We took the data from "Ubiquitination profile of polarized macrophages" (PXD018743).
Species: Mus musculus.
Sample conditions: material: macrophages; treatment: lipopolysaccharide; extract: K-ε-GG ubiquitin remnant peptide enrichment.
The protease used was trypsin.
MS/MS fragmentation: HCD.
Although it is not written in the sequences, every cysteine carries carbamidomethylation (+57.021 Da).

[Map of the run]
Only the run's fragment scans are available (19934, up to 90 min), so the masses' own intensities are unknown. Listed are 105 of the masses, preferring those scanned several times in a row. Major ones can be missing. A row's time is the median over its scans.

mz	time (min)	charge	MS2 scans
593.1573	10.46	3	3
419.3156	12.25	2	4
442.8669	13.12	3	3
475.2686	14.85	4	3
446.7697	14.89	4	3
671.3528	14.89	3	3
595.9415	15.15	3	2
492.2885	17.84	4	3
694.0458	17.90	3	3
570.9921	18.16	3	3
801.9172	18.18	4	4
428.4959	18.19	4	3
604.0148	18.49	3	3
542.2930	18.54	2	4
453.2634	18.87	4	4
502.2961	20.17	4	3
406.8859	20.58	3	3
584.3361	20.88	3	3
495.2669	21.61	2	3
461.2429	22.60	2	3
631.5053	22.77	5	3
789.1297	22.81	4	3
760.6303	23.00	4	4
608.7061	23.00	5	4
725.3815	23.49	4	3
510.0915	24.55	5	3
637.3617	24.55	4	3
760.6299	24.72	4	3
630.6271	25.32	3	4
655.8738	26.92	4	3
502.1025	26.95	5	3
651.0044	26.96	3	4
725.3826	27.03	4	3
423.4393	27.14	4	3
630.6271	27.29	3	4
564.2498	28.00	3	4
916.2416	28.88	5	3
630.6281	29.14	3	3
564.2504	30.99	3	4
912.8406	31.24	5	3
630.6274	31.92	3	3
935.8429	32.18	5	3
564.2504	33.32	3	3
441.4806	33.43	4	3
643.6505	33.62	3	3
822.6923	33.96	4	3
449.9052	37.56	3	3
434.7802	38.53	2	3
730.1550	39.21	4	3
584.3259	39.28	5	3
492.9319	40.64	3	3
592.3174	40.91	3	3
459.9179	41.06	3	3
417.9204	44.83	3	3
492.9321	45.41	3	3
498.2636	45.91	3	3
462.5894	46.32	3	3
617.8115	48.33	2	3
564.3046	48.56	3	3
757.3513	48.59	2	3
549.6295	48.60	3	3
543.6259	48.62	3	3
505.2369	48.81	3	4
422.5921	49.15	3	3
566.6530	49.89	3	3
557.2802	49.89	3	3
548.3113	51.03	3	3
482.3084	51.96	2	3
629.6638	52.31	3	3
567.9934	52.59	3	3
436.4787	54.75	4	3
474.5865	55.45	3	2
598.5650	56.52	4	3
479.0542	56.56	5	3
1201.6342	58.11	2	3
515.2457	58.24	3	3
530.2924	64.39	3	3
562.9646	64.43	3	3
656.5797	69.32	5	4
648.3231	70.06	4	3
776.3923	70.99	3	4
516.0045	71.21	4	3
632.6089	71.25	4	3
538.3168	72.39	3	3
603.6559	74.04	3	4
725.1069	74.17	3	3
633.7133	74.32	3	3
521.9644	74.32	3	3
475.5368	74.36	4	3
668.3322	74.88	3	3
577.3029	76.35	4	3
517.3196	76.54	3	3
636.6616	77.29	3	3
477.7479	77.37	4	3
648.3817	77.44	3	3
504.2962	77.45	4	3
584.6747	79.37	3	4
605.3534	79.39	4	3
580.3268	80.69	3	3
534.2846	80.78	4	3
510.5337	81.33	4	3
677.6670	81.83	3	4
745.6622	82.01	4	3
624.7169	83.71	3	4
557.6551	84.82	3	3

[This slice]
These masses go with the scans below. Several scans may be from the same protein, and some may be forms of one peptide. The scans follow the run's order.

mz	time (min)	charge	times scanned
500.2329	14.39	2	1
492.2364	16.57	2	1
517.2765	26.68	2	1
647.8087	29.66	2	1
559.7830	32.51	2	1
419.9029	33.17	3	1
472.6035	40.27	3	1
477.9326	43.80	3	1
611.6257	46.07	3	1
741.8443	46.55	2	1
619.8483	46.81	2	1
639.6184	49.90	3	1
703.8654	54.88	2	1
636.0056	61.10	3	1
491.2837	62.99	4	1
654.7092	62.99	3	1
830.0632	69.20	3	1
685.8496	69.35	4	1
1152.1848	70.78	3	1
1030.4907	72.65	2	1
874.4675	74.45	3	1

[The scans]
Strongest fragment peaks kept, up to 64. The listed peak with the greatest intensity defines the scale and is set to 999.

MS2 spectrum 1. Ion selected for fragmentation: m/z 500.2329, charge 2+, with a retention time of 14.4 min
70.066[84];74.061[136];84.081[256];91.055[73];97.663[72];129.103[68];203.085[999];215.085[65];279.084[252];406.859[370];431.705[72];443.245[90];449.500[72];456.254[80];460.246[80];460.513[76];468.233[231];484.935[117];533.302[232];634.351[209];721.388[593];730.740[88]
Best match: MM[Oxidation]STGSK[GG]K [45%] or M[Oxidation]MSTGSK[GG]K [40%]
Source protein: Carboxypeptidase D (Cpd, O89001)
Matched peaks for the leading candidate:
y6 721.388
imm K-NH3 84.081
b2 279.084
y4 533.302
parent-CH4SO++ 468.233
y5 634.351
imm T 74.061
y1-H2O 129.103
b2-CH4SO 215.085

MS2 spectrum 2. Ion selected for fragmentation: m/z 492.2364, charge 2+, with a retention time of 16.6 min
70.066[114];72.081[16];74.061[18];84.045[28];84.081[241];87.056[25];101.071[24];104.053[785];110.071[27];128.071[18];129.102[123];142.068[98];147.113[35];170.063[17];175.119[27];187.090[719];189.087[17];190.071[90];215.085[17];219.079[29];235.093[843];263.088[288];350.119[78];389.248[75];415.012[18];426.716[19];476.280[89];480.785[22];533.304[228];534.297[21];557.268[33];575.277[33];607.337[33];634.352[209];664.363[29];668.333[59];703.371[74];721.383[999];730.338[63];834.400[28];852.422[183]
Best match: MMSTGSK[GG]K [99%]
Source protein: Carboxypeptidase D (Cpd, O89001)
Matched peaks:
y6 721.383
a2 235.093
imm M 104.053
b2 263.088
imm K-NH3 84.081
y4 533.304
y5 634.352
y7 852.422
y1-H2O 129.102
y3 476.280
b3 350.119
y2 389.248
y6-H2O 703.371
y1 147.113
int MS 219.079
y7++ 426.716
imm T 74.061
int ST 189.087

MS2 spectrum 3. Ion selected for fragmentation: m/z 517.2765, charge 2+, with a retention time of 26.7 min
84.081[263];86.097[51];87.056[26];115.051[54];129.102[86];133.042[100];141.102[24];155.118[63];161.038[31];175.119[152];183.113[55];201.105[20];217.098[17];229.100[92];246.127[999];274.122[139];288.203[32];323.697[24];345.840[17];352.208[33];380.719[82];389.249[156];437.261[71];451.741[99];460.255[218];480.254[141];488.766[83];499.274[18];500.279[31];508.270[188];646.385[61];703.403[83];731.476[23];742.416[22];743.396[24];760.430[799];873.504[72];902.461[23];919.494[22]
Best match: CIK[GG]ETLR [99%]
Source protein: Lanosterol 14-alpha demethylase (Cyp51a1, Q8K0C4) (or a close relative)
Matched peaks:
a2 246.127
y5 760.430
parent-H2O++ 508.270
y3 389.249
y1 175.119
b2 274.122
a1 133.042
y5++ 380.719
y6++ 437.261
imm L/I 86.097
y2 288.203
y4-H2O 500.279
y5-H2O 742.416

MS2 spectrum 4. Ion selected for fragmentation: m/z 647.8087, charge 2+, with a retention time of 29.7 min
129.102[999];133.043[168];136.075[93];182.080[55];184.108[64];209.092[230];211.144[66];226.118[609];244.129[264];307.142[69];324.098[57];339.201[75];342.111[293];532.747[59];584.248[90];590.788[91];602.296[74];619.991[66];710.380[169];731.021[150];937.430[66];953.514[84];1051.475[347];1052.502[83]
Best match: DKPLQEK[GG]CY [99%]
Source protein: Lanosterol 14-alpha demethylase (Cyp51a1, Q8K0C4)
Matched peaks:
b2-H2O 226.118
y7 1051.475
y2 342.111
b2 244.129
int PLQEK[GG] 710.380
imm C(cam) 133.043
imm Y 136.075
y3 584.248
b7 953.514
int PLQ 339.201
int PL 211.144
y2-H2O 324.098
y1 182.080

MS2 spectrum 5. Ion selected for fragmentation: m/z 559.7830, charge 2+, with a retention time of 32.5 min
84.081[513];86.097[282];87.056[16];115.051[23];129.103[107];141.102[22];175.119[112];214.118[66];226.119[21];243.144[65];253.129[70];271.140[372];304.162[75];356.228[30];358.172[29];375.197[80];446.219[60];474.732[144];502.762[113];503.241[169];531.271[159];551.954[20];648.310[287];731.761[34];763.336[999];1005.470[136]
Best match: LK[GG]DSWAER [99%]
Source protein: Lanosterol 14-alpha demethylase (Cyp51a1, Q8K0C4)
Matched peaks:
y6 763.336
y5 648.310
imm L/I 86.097
y7++ 503.241
y7 1005.470
y1 175.119
y3 375.197
y2 304.162
b2 356.228
y3-NH3 358.172

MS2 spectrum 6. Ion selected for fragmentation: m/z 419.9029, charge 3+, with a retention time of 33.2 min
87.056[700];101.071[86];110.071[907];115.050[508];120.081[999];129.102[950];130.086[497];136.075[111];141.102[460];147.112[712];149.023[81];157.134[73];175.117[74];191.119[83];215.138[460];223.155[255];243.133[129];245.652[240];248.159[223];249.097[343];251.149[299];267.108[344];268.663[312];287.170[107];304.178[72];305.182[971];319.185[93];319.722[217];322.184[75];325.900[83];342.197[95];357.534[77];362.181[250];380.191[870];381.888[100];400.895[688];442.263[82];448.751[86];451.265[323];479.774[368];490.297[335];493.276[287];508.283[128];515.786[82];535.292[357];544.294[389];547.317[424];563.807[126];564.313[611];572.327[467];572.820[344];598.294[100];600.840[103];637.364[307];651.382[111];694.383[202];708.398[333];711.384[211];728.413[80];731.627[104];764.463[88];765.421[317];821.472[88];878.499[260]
Best match: LEHLAFK[GG]GTK [99%]
Source protein: Cytochrome b-c1 complex subunit 1, mitochondrial (Uqcrc1, Q9CZ13)
Matched peaks:
imm F 120.081
y3 305.182
y1-H2O 129.102
imm H 110.071
b3 380.191
y1 147.112
b5 564.313
y1-NH3 130.086
a2 215.138
y4 547.317
int EH 267.108
int EH-H2O 249.097
y6 765.421
int HL 251.149
b4 493.276
y7 878.499
int HL-CO 223.155
b3-H2O 362.181
y2 248.159
b6 711.384
y5 694.383
b2 243.133
y8++ 508.283
y9-H2O++ 563.807
y3-H2O 287.170
int HLA 322.184

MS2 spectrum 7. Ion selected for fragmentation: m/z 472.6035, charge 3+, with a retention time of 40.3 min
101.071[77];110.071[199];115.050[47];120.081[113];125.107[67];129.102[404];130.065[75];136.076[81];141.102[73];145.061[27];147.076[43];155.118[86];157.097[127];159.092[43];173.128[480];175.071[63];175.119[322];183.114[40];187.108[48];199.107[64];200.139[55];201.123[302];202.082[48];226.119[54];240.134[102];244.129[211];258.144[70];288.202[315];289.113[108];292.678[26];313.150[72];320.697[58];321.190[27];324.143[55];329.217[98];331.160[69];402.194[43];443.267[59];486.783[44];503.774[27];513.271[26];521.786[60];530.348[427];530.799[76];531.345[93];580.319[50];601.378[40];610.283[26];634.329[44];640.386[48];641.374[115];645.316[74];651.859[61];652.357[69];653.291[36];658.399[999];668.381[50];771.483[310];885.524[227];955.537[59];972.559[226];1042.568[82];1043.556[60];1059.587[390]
Best match: LSGVSSNIQK[GG]LR [99%]
Source protein: Rho GTPase-activating protein 30 (Arhgap30, Q640N3)
Matched peaks:
y4 658.399
a2 173.128
int GV-CO 129.102
y8 1059.587
y1 175.119
y2 288.202
y5 771.483
b2 201.123
y6 885.524
y7 972.559
int SGV 244.129
int GV 157.097
y4-NH3 641.374
int SSN 289.113
b3-H2O 240.134
y8-NH3 1042.568
imm Q 101.071
b7 645.316
b3 258.144
int SGVS 331.160
y11++ 13C 652.357
int SS 175.071
y11++ 651.859
y8-NH3++ 521.786
y6++ 443.267
y7-NH3 955.537
int SGV-H2O 226.119
y4-H2O 640.386
int SN 202.082
int VS 187.108
y7++ 486.783
int SS-CO 147.076
b2-H2O 183.114
int SG 145.061
y4-NH3++ 321.190
b6-H2O 513.271

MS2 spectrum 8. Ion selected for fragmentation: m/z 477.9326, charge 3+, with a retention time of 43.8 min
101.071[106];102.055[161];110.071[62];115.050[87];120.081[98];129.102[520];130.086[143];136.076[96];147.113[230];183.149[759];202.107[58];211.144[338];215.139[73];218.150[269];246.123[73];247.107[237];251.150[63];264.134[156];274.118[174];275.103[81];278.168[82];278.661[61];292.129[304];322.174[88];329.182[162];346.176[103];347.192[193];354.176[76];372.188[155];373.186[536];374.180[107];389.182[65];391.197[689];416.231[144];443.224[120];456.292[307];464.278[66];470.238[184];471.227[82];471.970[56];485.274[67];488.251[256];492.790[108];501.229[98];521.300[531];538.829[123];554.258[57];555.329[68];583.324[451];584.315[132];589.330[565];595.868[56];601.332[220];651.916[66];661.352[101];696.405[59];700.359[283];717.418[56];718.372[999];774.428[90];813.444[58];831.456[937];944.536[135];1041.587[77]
Best match: QYVPIIEK[GG]EAK [99%]
Source protein: Lanosterol 14-alpha demethylase (Cyp51a1, Q8K0C4)
Matched peaks:
y5 718.372
y6 831.456
int PI-CO 183.149
b3 391.197
y4 589.330
b3-H2O 373.186
y8++ 521.300
y1-H2O 129.102
b5-H2O 583.324
int PI 211.144
b2 292.129
y5-H2O 700.359
y2 218.150
b4 488.251
y1 147.113
b5 601.332
y3 347.192
b4-H2O 470.238
b2-H2O 274.118
y3-H2O 329.182
imm E 102.055
a2 264.134
int EK[GG] 372.188
y6++ 416.231
y1-NH3 130.086
y7 944.536
int K[GG]EA 443.224
a1 101.071
int EK[GG]E 501.229
imm Y 136.076
b4-NH3 471.227
b2-NH3 275.103
y8 1041.587
int EK[GG]-H2O 354.176
int IEK[GG] 485.274
b6-H2O 696.405
y6-H2O 813.444

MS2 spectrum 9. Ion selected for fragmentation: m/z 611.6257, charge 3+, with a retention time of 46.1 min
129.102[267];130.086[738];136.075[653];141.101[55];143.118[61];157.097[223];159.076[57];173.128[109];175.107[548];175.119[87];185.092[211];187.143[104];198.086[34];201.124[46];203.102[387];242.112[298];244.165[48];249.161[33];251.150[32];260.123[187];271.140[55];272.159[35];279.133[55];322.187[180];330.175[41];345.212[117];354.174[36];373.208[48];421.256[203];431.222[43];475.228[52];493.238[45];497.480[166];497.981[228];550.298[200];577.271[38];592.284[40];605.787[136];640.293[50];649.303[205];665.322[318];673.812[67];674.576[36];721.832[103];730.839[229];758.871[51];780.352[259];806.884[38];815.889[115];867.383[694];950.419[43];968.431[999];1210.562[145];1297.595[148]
Best match: TTGLYSK[GG]TSDDEVFR [99%]
Source protein: Carboxypeptidase D (Cpd, O89001)
Matched peaks:
y8 968.431
y7 867.383
imm Y 136.075
a2 175.107
b2 203.102
y5 665.322
b3-H2O 242.112
y6 780.352
y11++ 730.839
b2-H2O 185.092
y10++ 649.303
y3 421.256
y4 550.298
b3 260.123
y2 322.187
y10 1297.595
y9 1210.562
y9++ 605.787
a4 345.212
y13++ 815.889
y11-H2O++ 721.832
y1 175.119
int TG 159.076
int YSK[GG]-H2O 475.228
y10-H2O++ 640.293
b4 373.208
int YSK[GG] 493.238
y8-H2O 950.419
int SK[GG]T 431.222
int SK[GG] 330.175
y13-H2O++ 806.884
int TGL 272.159

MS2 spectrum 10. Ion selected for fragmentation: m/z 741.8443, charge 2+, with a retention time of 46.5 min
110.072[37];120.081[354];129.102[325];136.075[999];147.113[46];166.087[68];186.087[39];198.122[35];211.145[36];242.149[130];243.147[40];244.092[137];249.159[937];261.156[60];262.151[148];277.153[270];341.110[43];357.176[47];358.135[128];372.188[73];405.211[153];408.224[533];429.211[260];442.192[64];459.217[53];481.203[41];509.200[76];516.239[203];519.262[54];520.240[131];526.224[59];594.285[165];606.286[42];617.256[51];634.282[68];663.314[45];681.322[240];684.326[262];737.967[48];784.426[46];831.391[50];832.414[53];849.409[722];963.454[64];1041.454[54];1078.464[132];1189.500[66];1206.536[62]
Best match: YLQDNPASGEK[GG]F [99%]
Source protein: Lanosterol 14-alpha demethylase (Cyp51a1, Q8K0C4)
Matched peaks:
imm Y 136.075
a2 249.159
y7 849.409
y2 408.224
imm F 120.081
b2 277.153
int PASGEK[GG] 684.326
int GEK[GG] 429.211
y5 681.322
int SGEK[GG] 516.239
y4 594.285
b3 405.211
int QD 244.092
y9 1078.464
b4 520.240
int LQ 242.149
int QDN 358.135
int EK[GG] 372.188
b5 634.282
y1 166.087
y10-NH3 1189.500
int PASGE 442.192
y8 963.454
y10 1206.536
y3-H2O 519.262
b5-NH3 617.256
y7-H2O 831.391
int LQD 357.176
y5-H2O 663.314
a5 606.286

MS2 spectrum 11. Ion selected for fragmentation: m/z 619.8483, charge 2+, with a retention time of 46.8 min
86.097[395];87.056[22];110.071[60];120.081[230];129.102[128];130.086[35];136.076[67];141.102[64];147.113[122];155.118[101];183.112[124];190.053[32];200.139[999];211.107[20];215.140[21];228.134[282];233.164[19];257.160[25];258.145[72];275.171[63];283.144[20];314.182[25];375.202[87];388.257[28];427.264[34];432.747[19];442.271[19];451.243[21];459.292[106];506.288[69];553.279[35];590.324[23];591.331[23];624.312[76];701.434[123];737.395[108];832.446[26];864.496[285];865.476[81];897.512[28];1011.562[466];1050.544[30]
Best match: NIFYK[GG]AIQK [99%]
Source protein: Lanosterol 14-alpha demethylase (Cyp51a1, Q8K0C4)
Matched peaks:
a2 200.139
y7 1011.562
imm L/I 86.097
y6 864.496
b2 228.134
imm F 120.081
y1-H2O 129.102
y5 701.434
y1 147.113
y4 459.292
b3 375.202
int FYK[GG]A 624.312
y2-NH3 258.145
y7++ 506.288
imm Y 136.076
y2 275.171
y1-NH3 130.086
int FYK[GG] 553.279
int K[GG]AI 427.264
y3 388.257
int K[GG]A 314.182
y2-H2O 257.160
a1 87.056
b2-NH3 211.107
y4-NH3 442.271
y6++ 432.747

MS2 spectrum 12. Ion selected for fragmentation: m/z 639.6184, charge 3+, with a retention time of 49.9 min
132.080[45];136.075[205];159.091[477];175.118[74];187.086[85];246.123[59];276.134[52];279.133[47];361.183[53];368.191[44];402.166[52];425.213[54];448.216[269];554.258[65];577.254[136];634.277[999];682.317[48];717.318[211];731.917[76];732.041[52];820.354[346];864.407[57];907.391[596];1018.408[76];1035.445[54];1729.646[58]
Best match: EAK[GG]EYFQSWGESGER [99%]
Source protein: Lanosterol 14-alpha demethylase (Cyp51a1, Q8K0C4)
Matched peaks:
y6 634.277
y8 907.391
imm W 159.091
y7 820.354
y4 448.216
b5-H2O 717.318
imm Y 136.075
y5 577.254
y9-NH3 1018.408
y1 175.118
b4-H2O 554.258
b3-H2O 425.213
y9 1035.445
y3 361.183
int FQ 276.134
y7-NH3++ 402.166
int K[GG]EYF 682.317

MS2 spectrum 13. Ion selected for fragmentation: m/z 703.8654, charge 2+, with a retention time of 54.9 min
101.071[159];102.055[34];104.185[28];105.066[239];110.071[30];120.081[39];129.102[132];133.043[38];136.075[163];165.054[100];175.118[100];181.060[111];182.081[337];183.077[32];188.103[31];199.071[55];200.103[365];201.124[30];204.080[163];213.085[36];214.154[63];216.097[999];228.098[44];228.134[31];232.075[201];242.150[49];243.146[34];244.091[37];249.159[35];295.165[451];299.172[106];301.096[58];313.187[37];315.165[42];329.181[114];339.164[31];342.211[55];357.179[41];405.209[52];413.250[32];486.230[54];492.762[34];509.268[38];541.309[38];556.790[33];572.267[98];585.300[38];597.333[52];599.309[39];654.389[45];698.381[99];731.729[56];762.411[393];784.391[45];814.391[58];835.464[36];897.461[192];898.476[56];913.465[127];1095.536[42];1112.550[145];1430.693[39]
Best match: SQLNEK[GG]VAQLY [99%]
Source protein: Lanosterol 14-alpha demethylase (Cyp51a1, Q8K0C4)
Matched peaks:
b2 216.097
y2 295.165
int AQ 200.103
y1 182.081
imm Y 136.075
imm Q 101.071
b7 913.465
b3 329.181
int VAQ 299.172
b5 572.267
int QL-CO 214.154
int K[GG]V 342.211
b2-NH3 199.071
int NEK[GG] 486.230
int QL 242.150
b9-NH3 1095.536
int LNE 357.179
int NEK[GG]V 585.300
int K[GG]VAQ 541.309
int NE 244.091
int AQL 313.187
y6 835.464
imm E 102.055
b8++ 492.762
b9++ 556.790
int K[GG]VA 413.250
a2 188.103
int LNE-H2O 339.164
int LN 228.134

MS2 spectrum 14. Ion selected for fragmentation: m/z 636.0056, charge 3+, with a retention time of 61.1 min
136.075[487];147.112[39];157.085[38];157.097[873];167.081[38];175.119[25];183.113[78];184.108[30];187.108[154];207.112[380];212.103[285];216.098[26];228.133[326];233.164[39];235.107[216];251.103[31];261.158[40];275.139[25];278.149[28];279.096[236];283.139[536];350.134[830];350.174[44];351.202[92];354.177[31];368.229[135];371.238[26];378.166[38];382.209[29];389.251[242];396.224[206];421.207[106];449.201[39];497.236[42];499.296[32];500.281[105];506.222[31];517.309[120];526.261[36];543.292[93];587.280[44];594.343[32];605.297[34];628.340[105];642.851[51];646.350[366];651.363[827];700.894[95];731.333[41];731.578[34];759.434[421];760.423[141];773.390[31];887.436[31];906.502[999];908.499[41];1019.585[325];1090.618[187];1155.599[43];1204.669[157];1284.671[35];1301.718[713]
Best match: GVAYDVPNAIFLEQK[GG]K [99%]
Source protein: Lanosterol 14-alpha demethylase (Cyp51a1, Q8K0C4)
Matched peaks:
y6 906.502
b2 157.097
int AYD 350.134
y10++ 651.363
y10 1301.718
int PNA 283.139
imm Y 136.075
y5 759.434
int AY-CO 207.112
y4 646.350
b3 228.133
y7 1019.585
int PN 212.103
y2 389.251
int YD 279.096
int AY 235.107
int PNAI 396.224
y8 1090.618
y9 1204.669
y3 517.309
y3-NH3 500.281
y4-H2O 628.340
y11++ 700.894
int PNAIF 543.292
y10-NH3++ 642.851
b6-H2O 587.280
int IF 261.158
y1 147.112
int IF-CO 233.164
int VAYD 449.201
int YDV 378.166
b6 605.297
y3-H2O 499.296
int YD-CO 251.103
b5 506.222
int PN-CO 184.108
int VPNA 382.209
y2-H2O 371.238

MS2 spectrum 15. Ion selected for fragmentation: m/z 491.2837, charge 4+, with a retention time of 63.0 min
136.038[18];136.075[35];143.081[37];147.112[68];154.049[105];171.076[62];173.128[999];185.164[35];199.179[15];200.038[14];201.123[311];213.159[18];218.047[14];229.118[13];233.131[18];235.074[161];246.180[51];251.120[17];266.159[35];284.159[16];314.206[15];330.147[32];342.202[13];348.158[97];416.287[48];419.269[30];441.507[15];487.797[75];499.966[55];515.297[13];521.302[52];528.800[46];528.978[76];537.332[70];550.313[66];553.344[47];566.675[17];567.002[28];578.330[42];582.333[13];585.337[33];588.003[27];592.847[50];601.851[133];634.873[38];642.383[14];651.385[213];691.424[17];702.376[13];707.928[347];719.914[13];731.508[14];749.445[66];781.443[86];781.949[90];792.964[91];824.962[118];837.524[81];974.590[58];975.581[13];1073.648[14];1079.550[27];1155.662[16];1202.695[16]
Best match: SLLSM[Oxidation]LVEVHKGVHGLVK [99%]
Source protein: Carboxypeptidase D (Cpd, O89001)
Matched peaks:
a2 173.128
y13++ 707.928
b2 201.123
y12++ 651.385
int SM[Oxidation] 235.074
y11++ 601.851
y15++ 824.962
int LSM[Oxidation] 348.158
y15-CH4SO++ 792.964
y14++ 13C 781.949
y14++ 781.443
y8 837.524
y9++ 487.797
y10++ 537.332
y1 147.112
y14-CH4SO++ 749.445
y15+++ 550.313
y9 974.590
y14+++ 521.302
y2 246.180
y11-H2O++ 592.847
y4 416.287
y5 553.344
int HK 266.159
int LV-CO 185.164
int LSM[Oxidation]-H2O 330.147
y8++ 419.269
y16+++ 588.003
int LV 213.159
y11 1202.695
b3 314.206
y12-H2O++ 642.383
y10 1073.648
int VE 229.118
int LVE 342.202

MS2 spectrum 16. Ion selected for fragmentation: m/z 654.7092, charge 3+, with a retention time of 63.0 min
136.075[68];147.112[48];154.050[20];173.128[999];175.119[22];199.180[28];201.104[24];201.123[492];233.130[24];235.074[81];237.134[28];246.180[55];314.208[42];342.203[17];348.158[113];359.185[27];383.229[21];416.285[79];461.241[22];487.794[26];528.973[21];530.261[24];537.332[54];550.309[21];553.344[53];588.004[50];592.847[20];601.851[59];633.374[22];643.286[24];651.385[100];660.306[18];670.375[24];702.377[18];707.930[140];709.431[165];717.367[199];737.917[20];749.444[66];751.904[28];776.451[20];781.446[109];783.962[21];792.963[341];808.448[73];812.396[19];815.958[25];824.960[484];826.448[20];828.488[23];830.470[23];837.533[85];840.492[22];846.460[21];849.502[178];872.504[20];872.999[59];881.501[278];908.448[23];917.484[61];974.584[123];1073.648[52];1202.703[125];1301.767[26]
Same neutral mass as scan 15, in a different charge state and at about the same time. The peaks in common include scan 15's y11, y11++, y12++, y13++, y14++, y15++, y15+++ and y16+++.
Best match: SLLSM[Oxidation]LVEVHKGVHGLVK [99%]
Source protein: Carboxypeptidase D (Cpd, O89001)
Matched peaks:
a2 173.128
b2 201.123
y15++ 824.960
y15-CH4SO++ 792.963
y16++ 881.501
y16-CH4SO++ 849.502
y7 709.431
y13++ 707.930
y11 1202.703
y9 974.584
int LSM[Oxidation] 348.158
y14++ 781.446
y12++ 651.385
y8 837.533
int SM[Oxidation] 235.074
y4 416.285
y14-CH4SO++ 749.444
y11++ 601.851
y16-NH3++ 872.999
y2 246.180
y10++ 537.332
y5 553.344
y10 1073.648
y16+++ 588.004
y1 147.112
b3 314.208
int VH 237.134
y9++ 487.794
y12 1301.767
y15-H2O++ 815.958
b5-H2O 530.261
parent-CH4SO+++ 633.374
int LLSM[Oxidation] 461.241
b4-H2O 383.229
y15+++ 550.309
y11-H2O++ 592.847
y16-H2O++ 872.504
int LVE 342.203

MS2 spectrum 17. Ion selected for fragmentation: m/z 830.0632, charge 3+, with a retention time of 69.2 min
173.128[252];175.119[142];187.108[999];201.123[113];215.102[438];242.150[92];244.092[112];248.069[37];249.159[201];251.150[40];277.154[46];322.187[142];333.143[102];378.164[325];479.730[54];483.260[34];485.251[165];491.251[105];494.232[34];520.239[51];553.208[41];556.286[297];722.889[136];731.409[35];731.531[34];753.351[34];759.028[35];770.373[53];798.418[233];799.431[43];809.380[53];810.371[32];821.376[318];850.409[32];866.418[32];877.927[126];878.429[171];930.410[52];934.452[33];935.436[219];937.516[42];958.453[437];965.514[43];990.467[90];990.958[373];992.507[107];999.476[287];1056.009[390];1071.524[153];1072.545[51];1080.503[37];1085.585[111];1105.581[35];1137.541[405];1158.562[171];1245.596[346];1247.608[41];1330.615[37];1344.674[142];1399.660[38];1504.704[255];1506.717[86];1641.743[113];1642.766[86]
Best match: DVYLQDIHCVSSLCK[GG]AYFR [99%]
Source protein: Rho GTPase-activating protein 30 (Arhgap30, Q640N3)
Matched peaks:
a2 187.108
b2 215.102
y6 958.453
y17++ 1137.541
y16++ 1056.009
y15-NH3++ 990.958
y9 1245.596
b3 378.164
y12++ 821.376
y4 556.286
y15++ 999.476
y11 1504.704
int SL-CO 173.128
y5 798.418
y14++ 935.436
int YL-CO 249.159
y13++ 13C 878.429
y8 1158.562
y3 485.251
y7 1071.524
y1 175.119
y10 1344.674
y2 322.187
y13++ 877.927
int SL 201.123
y12 1641.743
int QD 244.092
b4 491.251
int LQ 242.150
y15-H2O++ 990.467
y6++ 479.730
int YLQD 520.239
int YL 277.154
int IH 251.150
b11 1330.615
int QDIH 494.232

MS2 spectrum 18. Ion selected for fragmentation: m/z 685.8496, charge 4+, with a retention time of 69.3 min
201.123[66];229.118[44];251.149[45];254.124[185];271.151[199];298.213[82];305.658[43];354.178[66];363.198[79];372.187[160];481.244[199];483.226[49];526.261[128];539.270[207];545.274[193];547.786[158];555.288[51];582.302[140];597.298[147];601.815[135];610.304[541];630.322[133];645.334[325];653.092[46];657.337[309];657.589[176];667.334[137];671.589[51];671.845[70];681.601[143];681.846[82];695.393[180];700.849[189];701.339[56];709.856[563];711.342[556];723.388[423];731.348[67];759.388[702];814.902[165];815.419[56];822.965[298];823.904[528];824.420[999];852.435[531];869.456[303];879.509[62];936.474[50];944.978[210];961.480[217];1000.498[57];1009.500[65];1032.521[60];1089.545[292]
Best match: NRPGNALEK[GG]EVESIGAHLNAYSTR [99%]
Source protein: Cytochrome b-c1 complex subunit 1, mitochondrial (Uqcrc1, Q9CZ13)
Matched peaks:
y7 824.420
y14++ 759.388
y13++ 709.856
y6 711.342
b6 610.304
b8 852.435
y15++ 823.904
b7 723.388
y12++ 645.334
y23++++ 657.337
y10 1089.545
y8 961.480
y16++ 944.978
b5 539.270
y8++ 481.244
b2 271.151
y10++ 545.274
y13-H2O++ 700.849
b2-NH3 254.124
a7 695.393
y23++++ 13C 657.589
y15-H2O++ 814.902
int EK[GG] 372.187
b9++ 547.786
y5 597.298
y11++ 601.815
y16+++ 630.322
y4 526.261
y3 363.198
int SI 201.123
int EK[GG]-H2O 354.178
y17++ 1009.500
y9 1032.521
y17-H2O++ 1000.498
y13-NH3++ 701.339
int HL 251.149
int EV 229.118
b6++ 305.658

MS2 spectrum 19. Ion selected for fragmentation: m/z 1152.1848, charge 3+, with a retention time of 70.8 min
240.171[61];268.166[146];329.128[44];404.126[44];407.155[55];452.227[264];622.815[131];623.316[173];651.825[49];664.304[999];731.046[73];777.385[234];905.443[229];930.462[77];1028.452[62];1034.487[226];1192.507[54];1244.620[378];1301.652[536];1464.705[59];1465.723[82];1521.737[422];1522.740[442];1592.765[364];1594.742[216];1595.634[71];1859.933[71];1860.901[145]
Best match: DICSK[GG]YFYDQCPAVAGYGPIEQLPDYNR at M+1 [45%] or DICSK[GG]YFYDQ[Deamidated]CPAVAGYGPIEQLPDYNR [40%]
Source protein: Cytochrome b-c1 complex subunit 1, mitochondrial (Uqcrc1, Q9CZ13)
Matched peaks for the leading candidate:
y5 664.304
y11 1301.652
y13 13C 1522.740
y13 1521.737
y10 1244.620
y14 1592.765
y3 452.227
y6 777.385
y7 905.443
y8 1034.487
y10++ 13C 623.316
int PAV 268.166
y10++ 622.815
y17++ 930.462
y17 1859.933
b7 1028.452
y12 1464.705
int YDQ 407.155
int CPA 329.128
int DQC 404.126

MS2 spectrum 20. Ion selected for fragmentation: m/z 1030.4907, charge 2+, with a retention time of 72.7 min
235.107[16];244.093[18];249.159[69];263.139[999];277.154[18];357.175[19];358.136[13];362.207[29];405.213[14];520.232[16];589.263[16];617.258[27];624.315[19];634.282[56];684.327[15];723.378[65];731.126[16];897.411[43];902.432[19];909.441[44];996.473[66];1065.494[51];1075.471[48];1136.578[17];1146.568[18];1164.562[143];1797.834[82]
Compared with scan 10, this peptide measures about 577.29 Da heavier. Recurring here: scan 10's b2, b3 and b5.
Best match: YLQDNPASGEK[GG]FAYVPF [90%]
Source protein: Lanosterol 14-alpha demethylase (Cyp51a1, Q8K0C4)
Matched peaks:
y2 263.139
b15 1797.834
a2 249.159
b5 634.282
b10 1075.471
y3 362.207
b5-NH3 617.258
int LQD 357.175
int K[GG]FAY 624.315
b2 277.154
int QD 244.093
int AY 235.107
int PASGEK[GG] 684.327
b3 405.213
int QDN 358.136

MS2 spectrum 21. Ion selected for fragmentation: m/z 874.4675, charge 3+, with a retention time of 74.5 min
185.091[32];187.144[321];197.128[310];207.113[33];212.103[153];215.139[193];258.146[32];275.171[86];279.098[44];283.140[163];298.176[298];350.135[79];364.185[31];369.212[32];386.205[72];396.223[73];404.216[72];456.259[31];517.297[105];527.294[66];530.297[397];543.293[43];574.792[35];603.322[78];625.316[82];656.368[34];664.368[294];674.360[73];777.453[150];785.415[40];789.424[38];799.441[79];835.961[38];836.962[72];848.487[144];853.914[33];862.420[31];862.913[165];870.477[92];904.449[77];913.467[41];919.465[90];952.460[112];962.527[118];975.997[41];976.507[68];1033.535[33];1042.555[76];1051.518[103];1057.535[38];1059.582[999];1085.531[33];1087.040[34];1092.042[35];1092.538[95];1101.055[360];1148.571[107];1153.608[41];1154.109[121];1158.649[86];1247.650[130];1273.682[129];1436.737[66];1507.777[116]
Best match: LTTPVFGK[GG]GVAYDVPNAIFLEQK [99%]
Source protein: Lanosterol 14-alpha demethylase (Cyp51a1, Q8K0C4)
Matched peaks:
y9 1059.582
y9++ 530.297
a2 187.144
b2-H2O 197.128
b3-H2O 298.176
y5 664.368
b2 215.139
int PNA 283.140
int PN 212.103
y6 777.453
y7 848.487
y11 1273.682
y8 962.527
y13 1507.777
y4 517.297
y10 1158.649
y2 275.171
int AYD 350.135
y9-NH3 1042.555
int PNAI 396.223
y3-H2O 386.205
y3 404.216
y12 1436.737
int YD 279.098
int PNAIF 543.293
y20++ 1153.608
y2-NH3 258.146
int GK[GG]GV 456.259

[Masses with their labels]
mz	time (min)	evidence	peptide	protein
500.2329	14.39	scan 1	MM[Oxidation]STGSK[GG]K (site uncertain)	Cpd
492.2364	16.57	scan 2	MMSTGSK[GG]K	Cpd
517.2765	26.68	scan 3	CIK[GG]ETLR	Cyp51a1 (or a close relative)
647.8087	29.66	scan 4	DKPLQEK[GG]CY	Cyp51a1
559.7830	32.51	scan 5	LK[GG]DSWAER	Cyp51a1
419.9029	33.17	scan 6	LEHLAFK[GG]GTK	Uqcrc1
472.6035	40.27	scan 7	LSGVSSNIQK[GG]LR	Arhgap30
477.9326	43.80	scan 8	QYVPIIEK[GG]EAK	Cyp51a1
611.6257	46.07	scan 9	TTGLYSK[GG]TSDDEVFR	Cpd
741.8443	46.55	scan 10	YLQDNPASGEK[GG]F	Cyp51a1
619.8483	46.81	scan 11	NIFYK[GG]AIQK	Cyp51a1
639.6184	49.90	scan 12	EAK[GG]EYFQSWGESGER	Cyp51a1
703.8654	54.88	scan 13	SQLNEK[GG]VAQLY	Cyp51a1
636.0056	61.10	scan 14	GVAYDVPNAIFLEQK[GG]K	Cyp51a1
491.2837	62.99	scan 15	SLLSM[Oxidation]LVEVHKGVHGLVK	Cpd
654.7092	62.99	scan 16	SLLSM[Oxidation]LVEVHKGVHGLVK	Cpd
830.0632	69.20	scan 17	DVYLQDIHCVSSLCK[GG]AYFR	Arhgap30
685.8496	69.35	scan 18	NRPGNALEK[GG]EVESIGAHLNAYSTR	Uqcrc1
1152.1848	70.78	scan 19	DICSK[GG]YFYDQCPAVAGYGPIEQLPDYNR at M+1 (uncertain)	Uqcrc1
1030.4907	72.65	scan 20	YLQDNPASGEK[GG]FAYVPF	Cyp51a1
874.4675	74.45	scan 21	LTTPVFGK[GG]GVAYDVPNAIFLEQK	Cyp51a1

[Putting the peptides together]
- Scans 1, 2, 9, 15 and 16: 3 peptides of Carboxypeptidase D (Cpd, O89001). These scans cover residues 274-288, 1200-1217 and 1347-1354 of its 1377 residues.
- Scans 3, 4, 5, 8, 10, 11, 12, 13, 14, 20 and 21: 11 peptides of Lanosterol 14-alpha demethylase (Cyp51a1, Q8K0C4). These scans cover residues 134-157, 170-192, 217-227, 262-270, 330-338, 366-372, 411-418 and 426-442 of its 503 residues. 1 of the peptides could also come from a close relative.
- Scans 6, 18 and 19: 3 peptides of Cytochrome b-c1 complex subunit 1, mitochondrial (Uqcrc1, Q9CZ13). These scans cover residues 93-126 and 443-470 of its 480 residues.
- Scans 7 and 17: 2 peptides of Rho GTPase-activating protein 30 (Arhgap30, Q640N3). These scans cover residues 56-67 and 81-99 of its 1101 residues.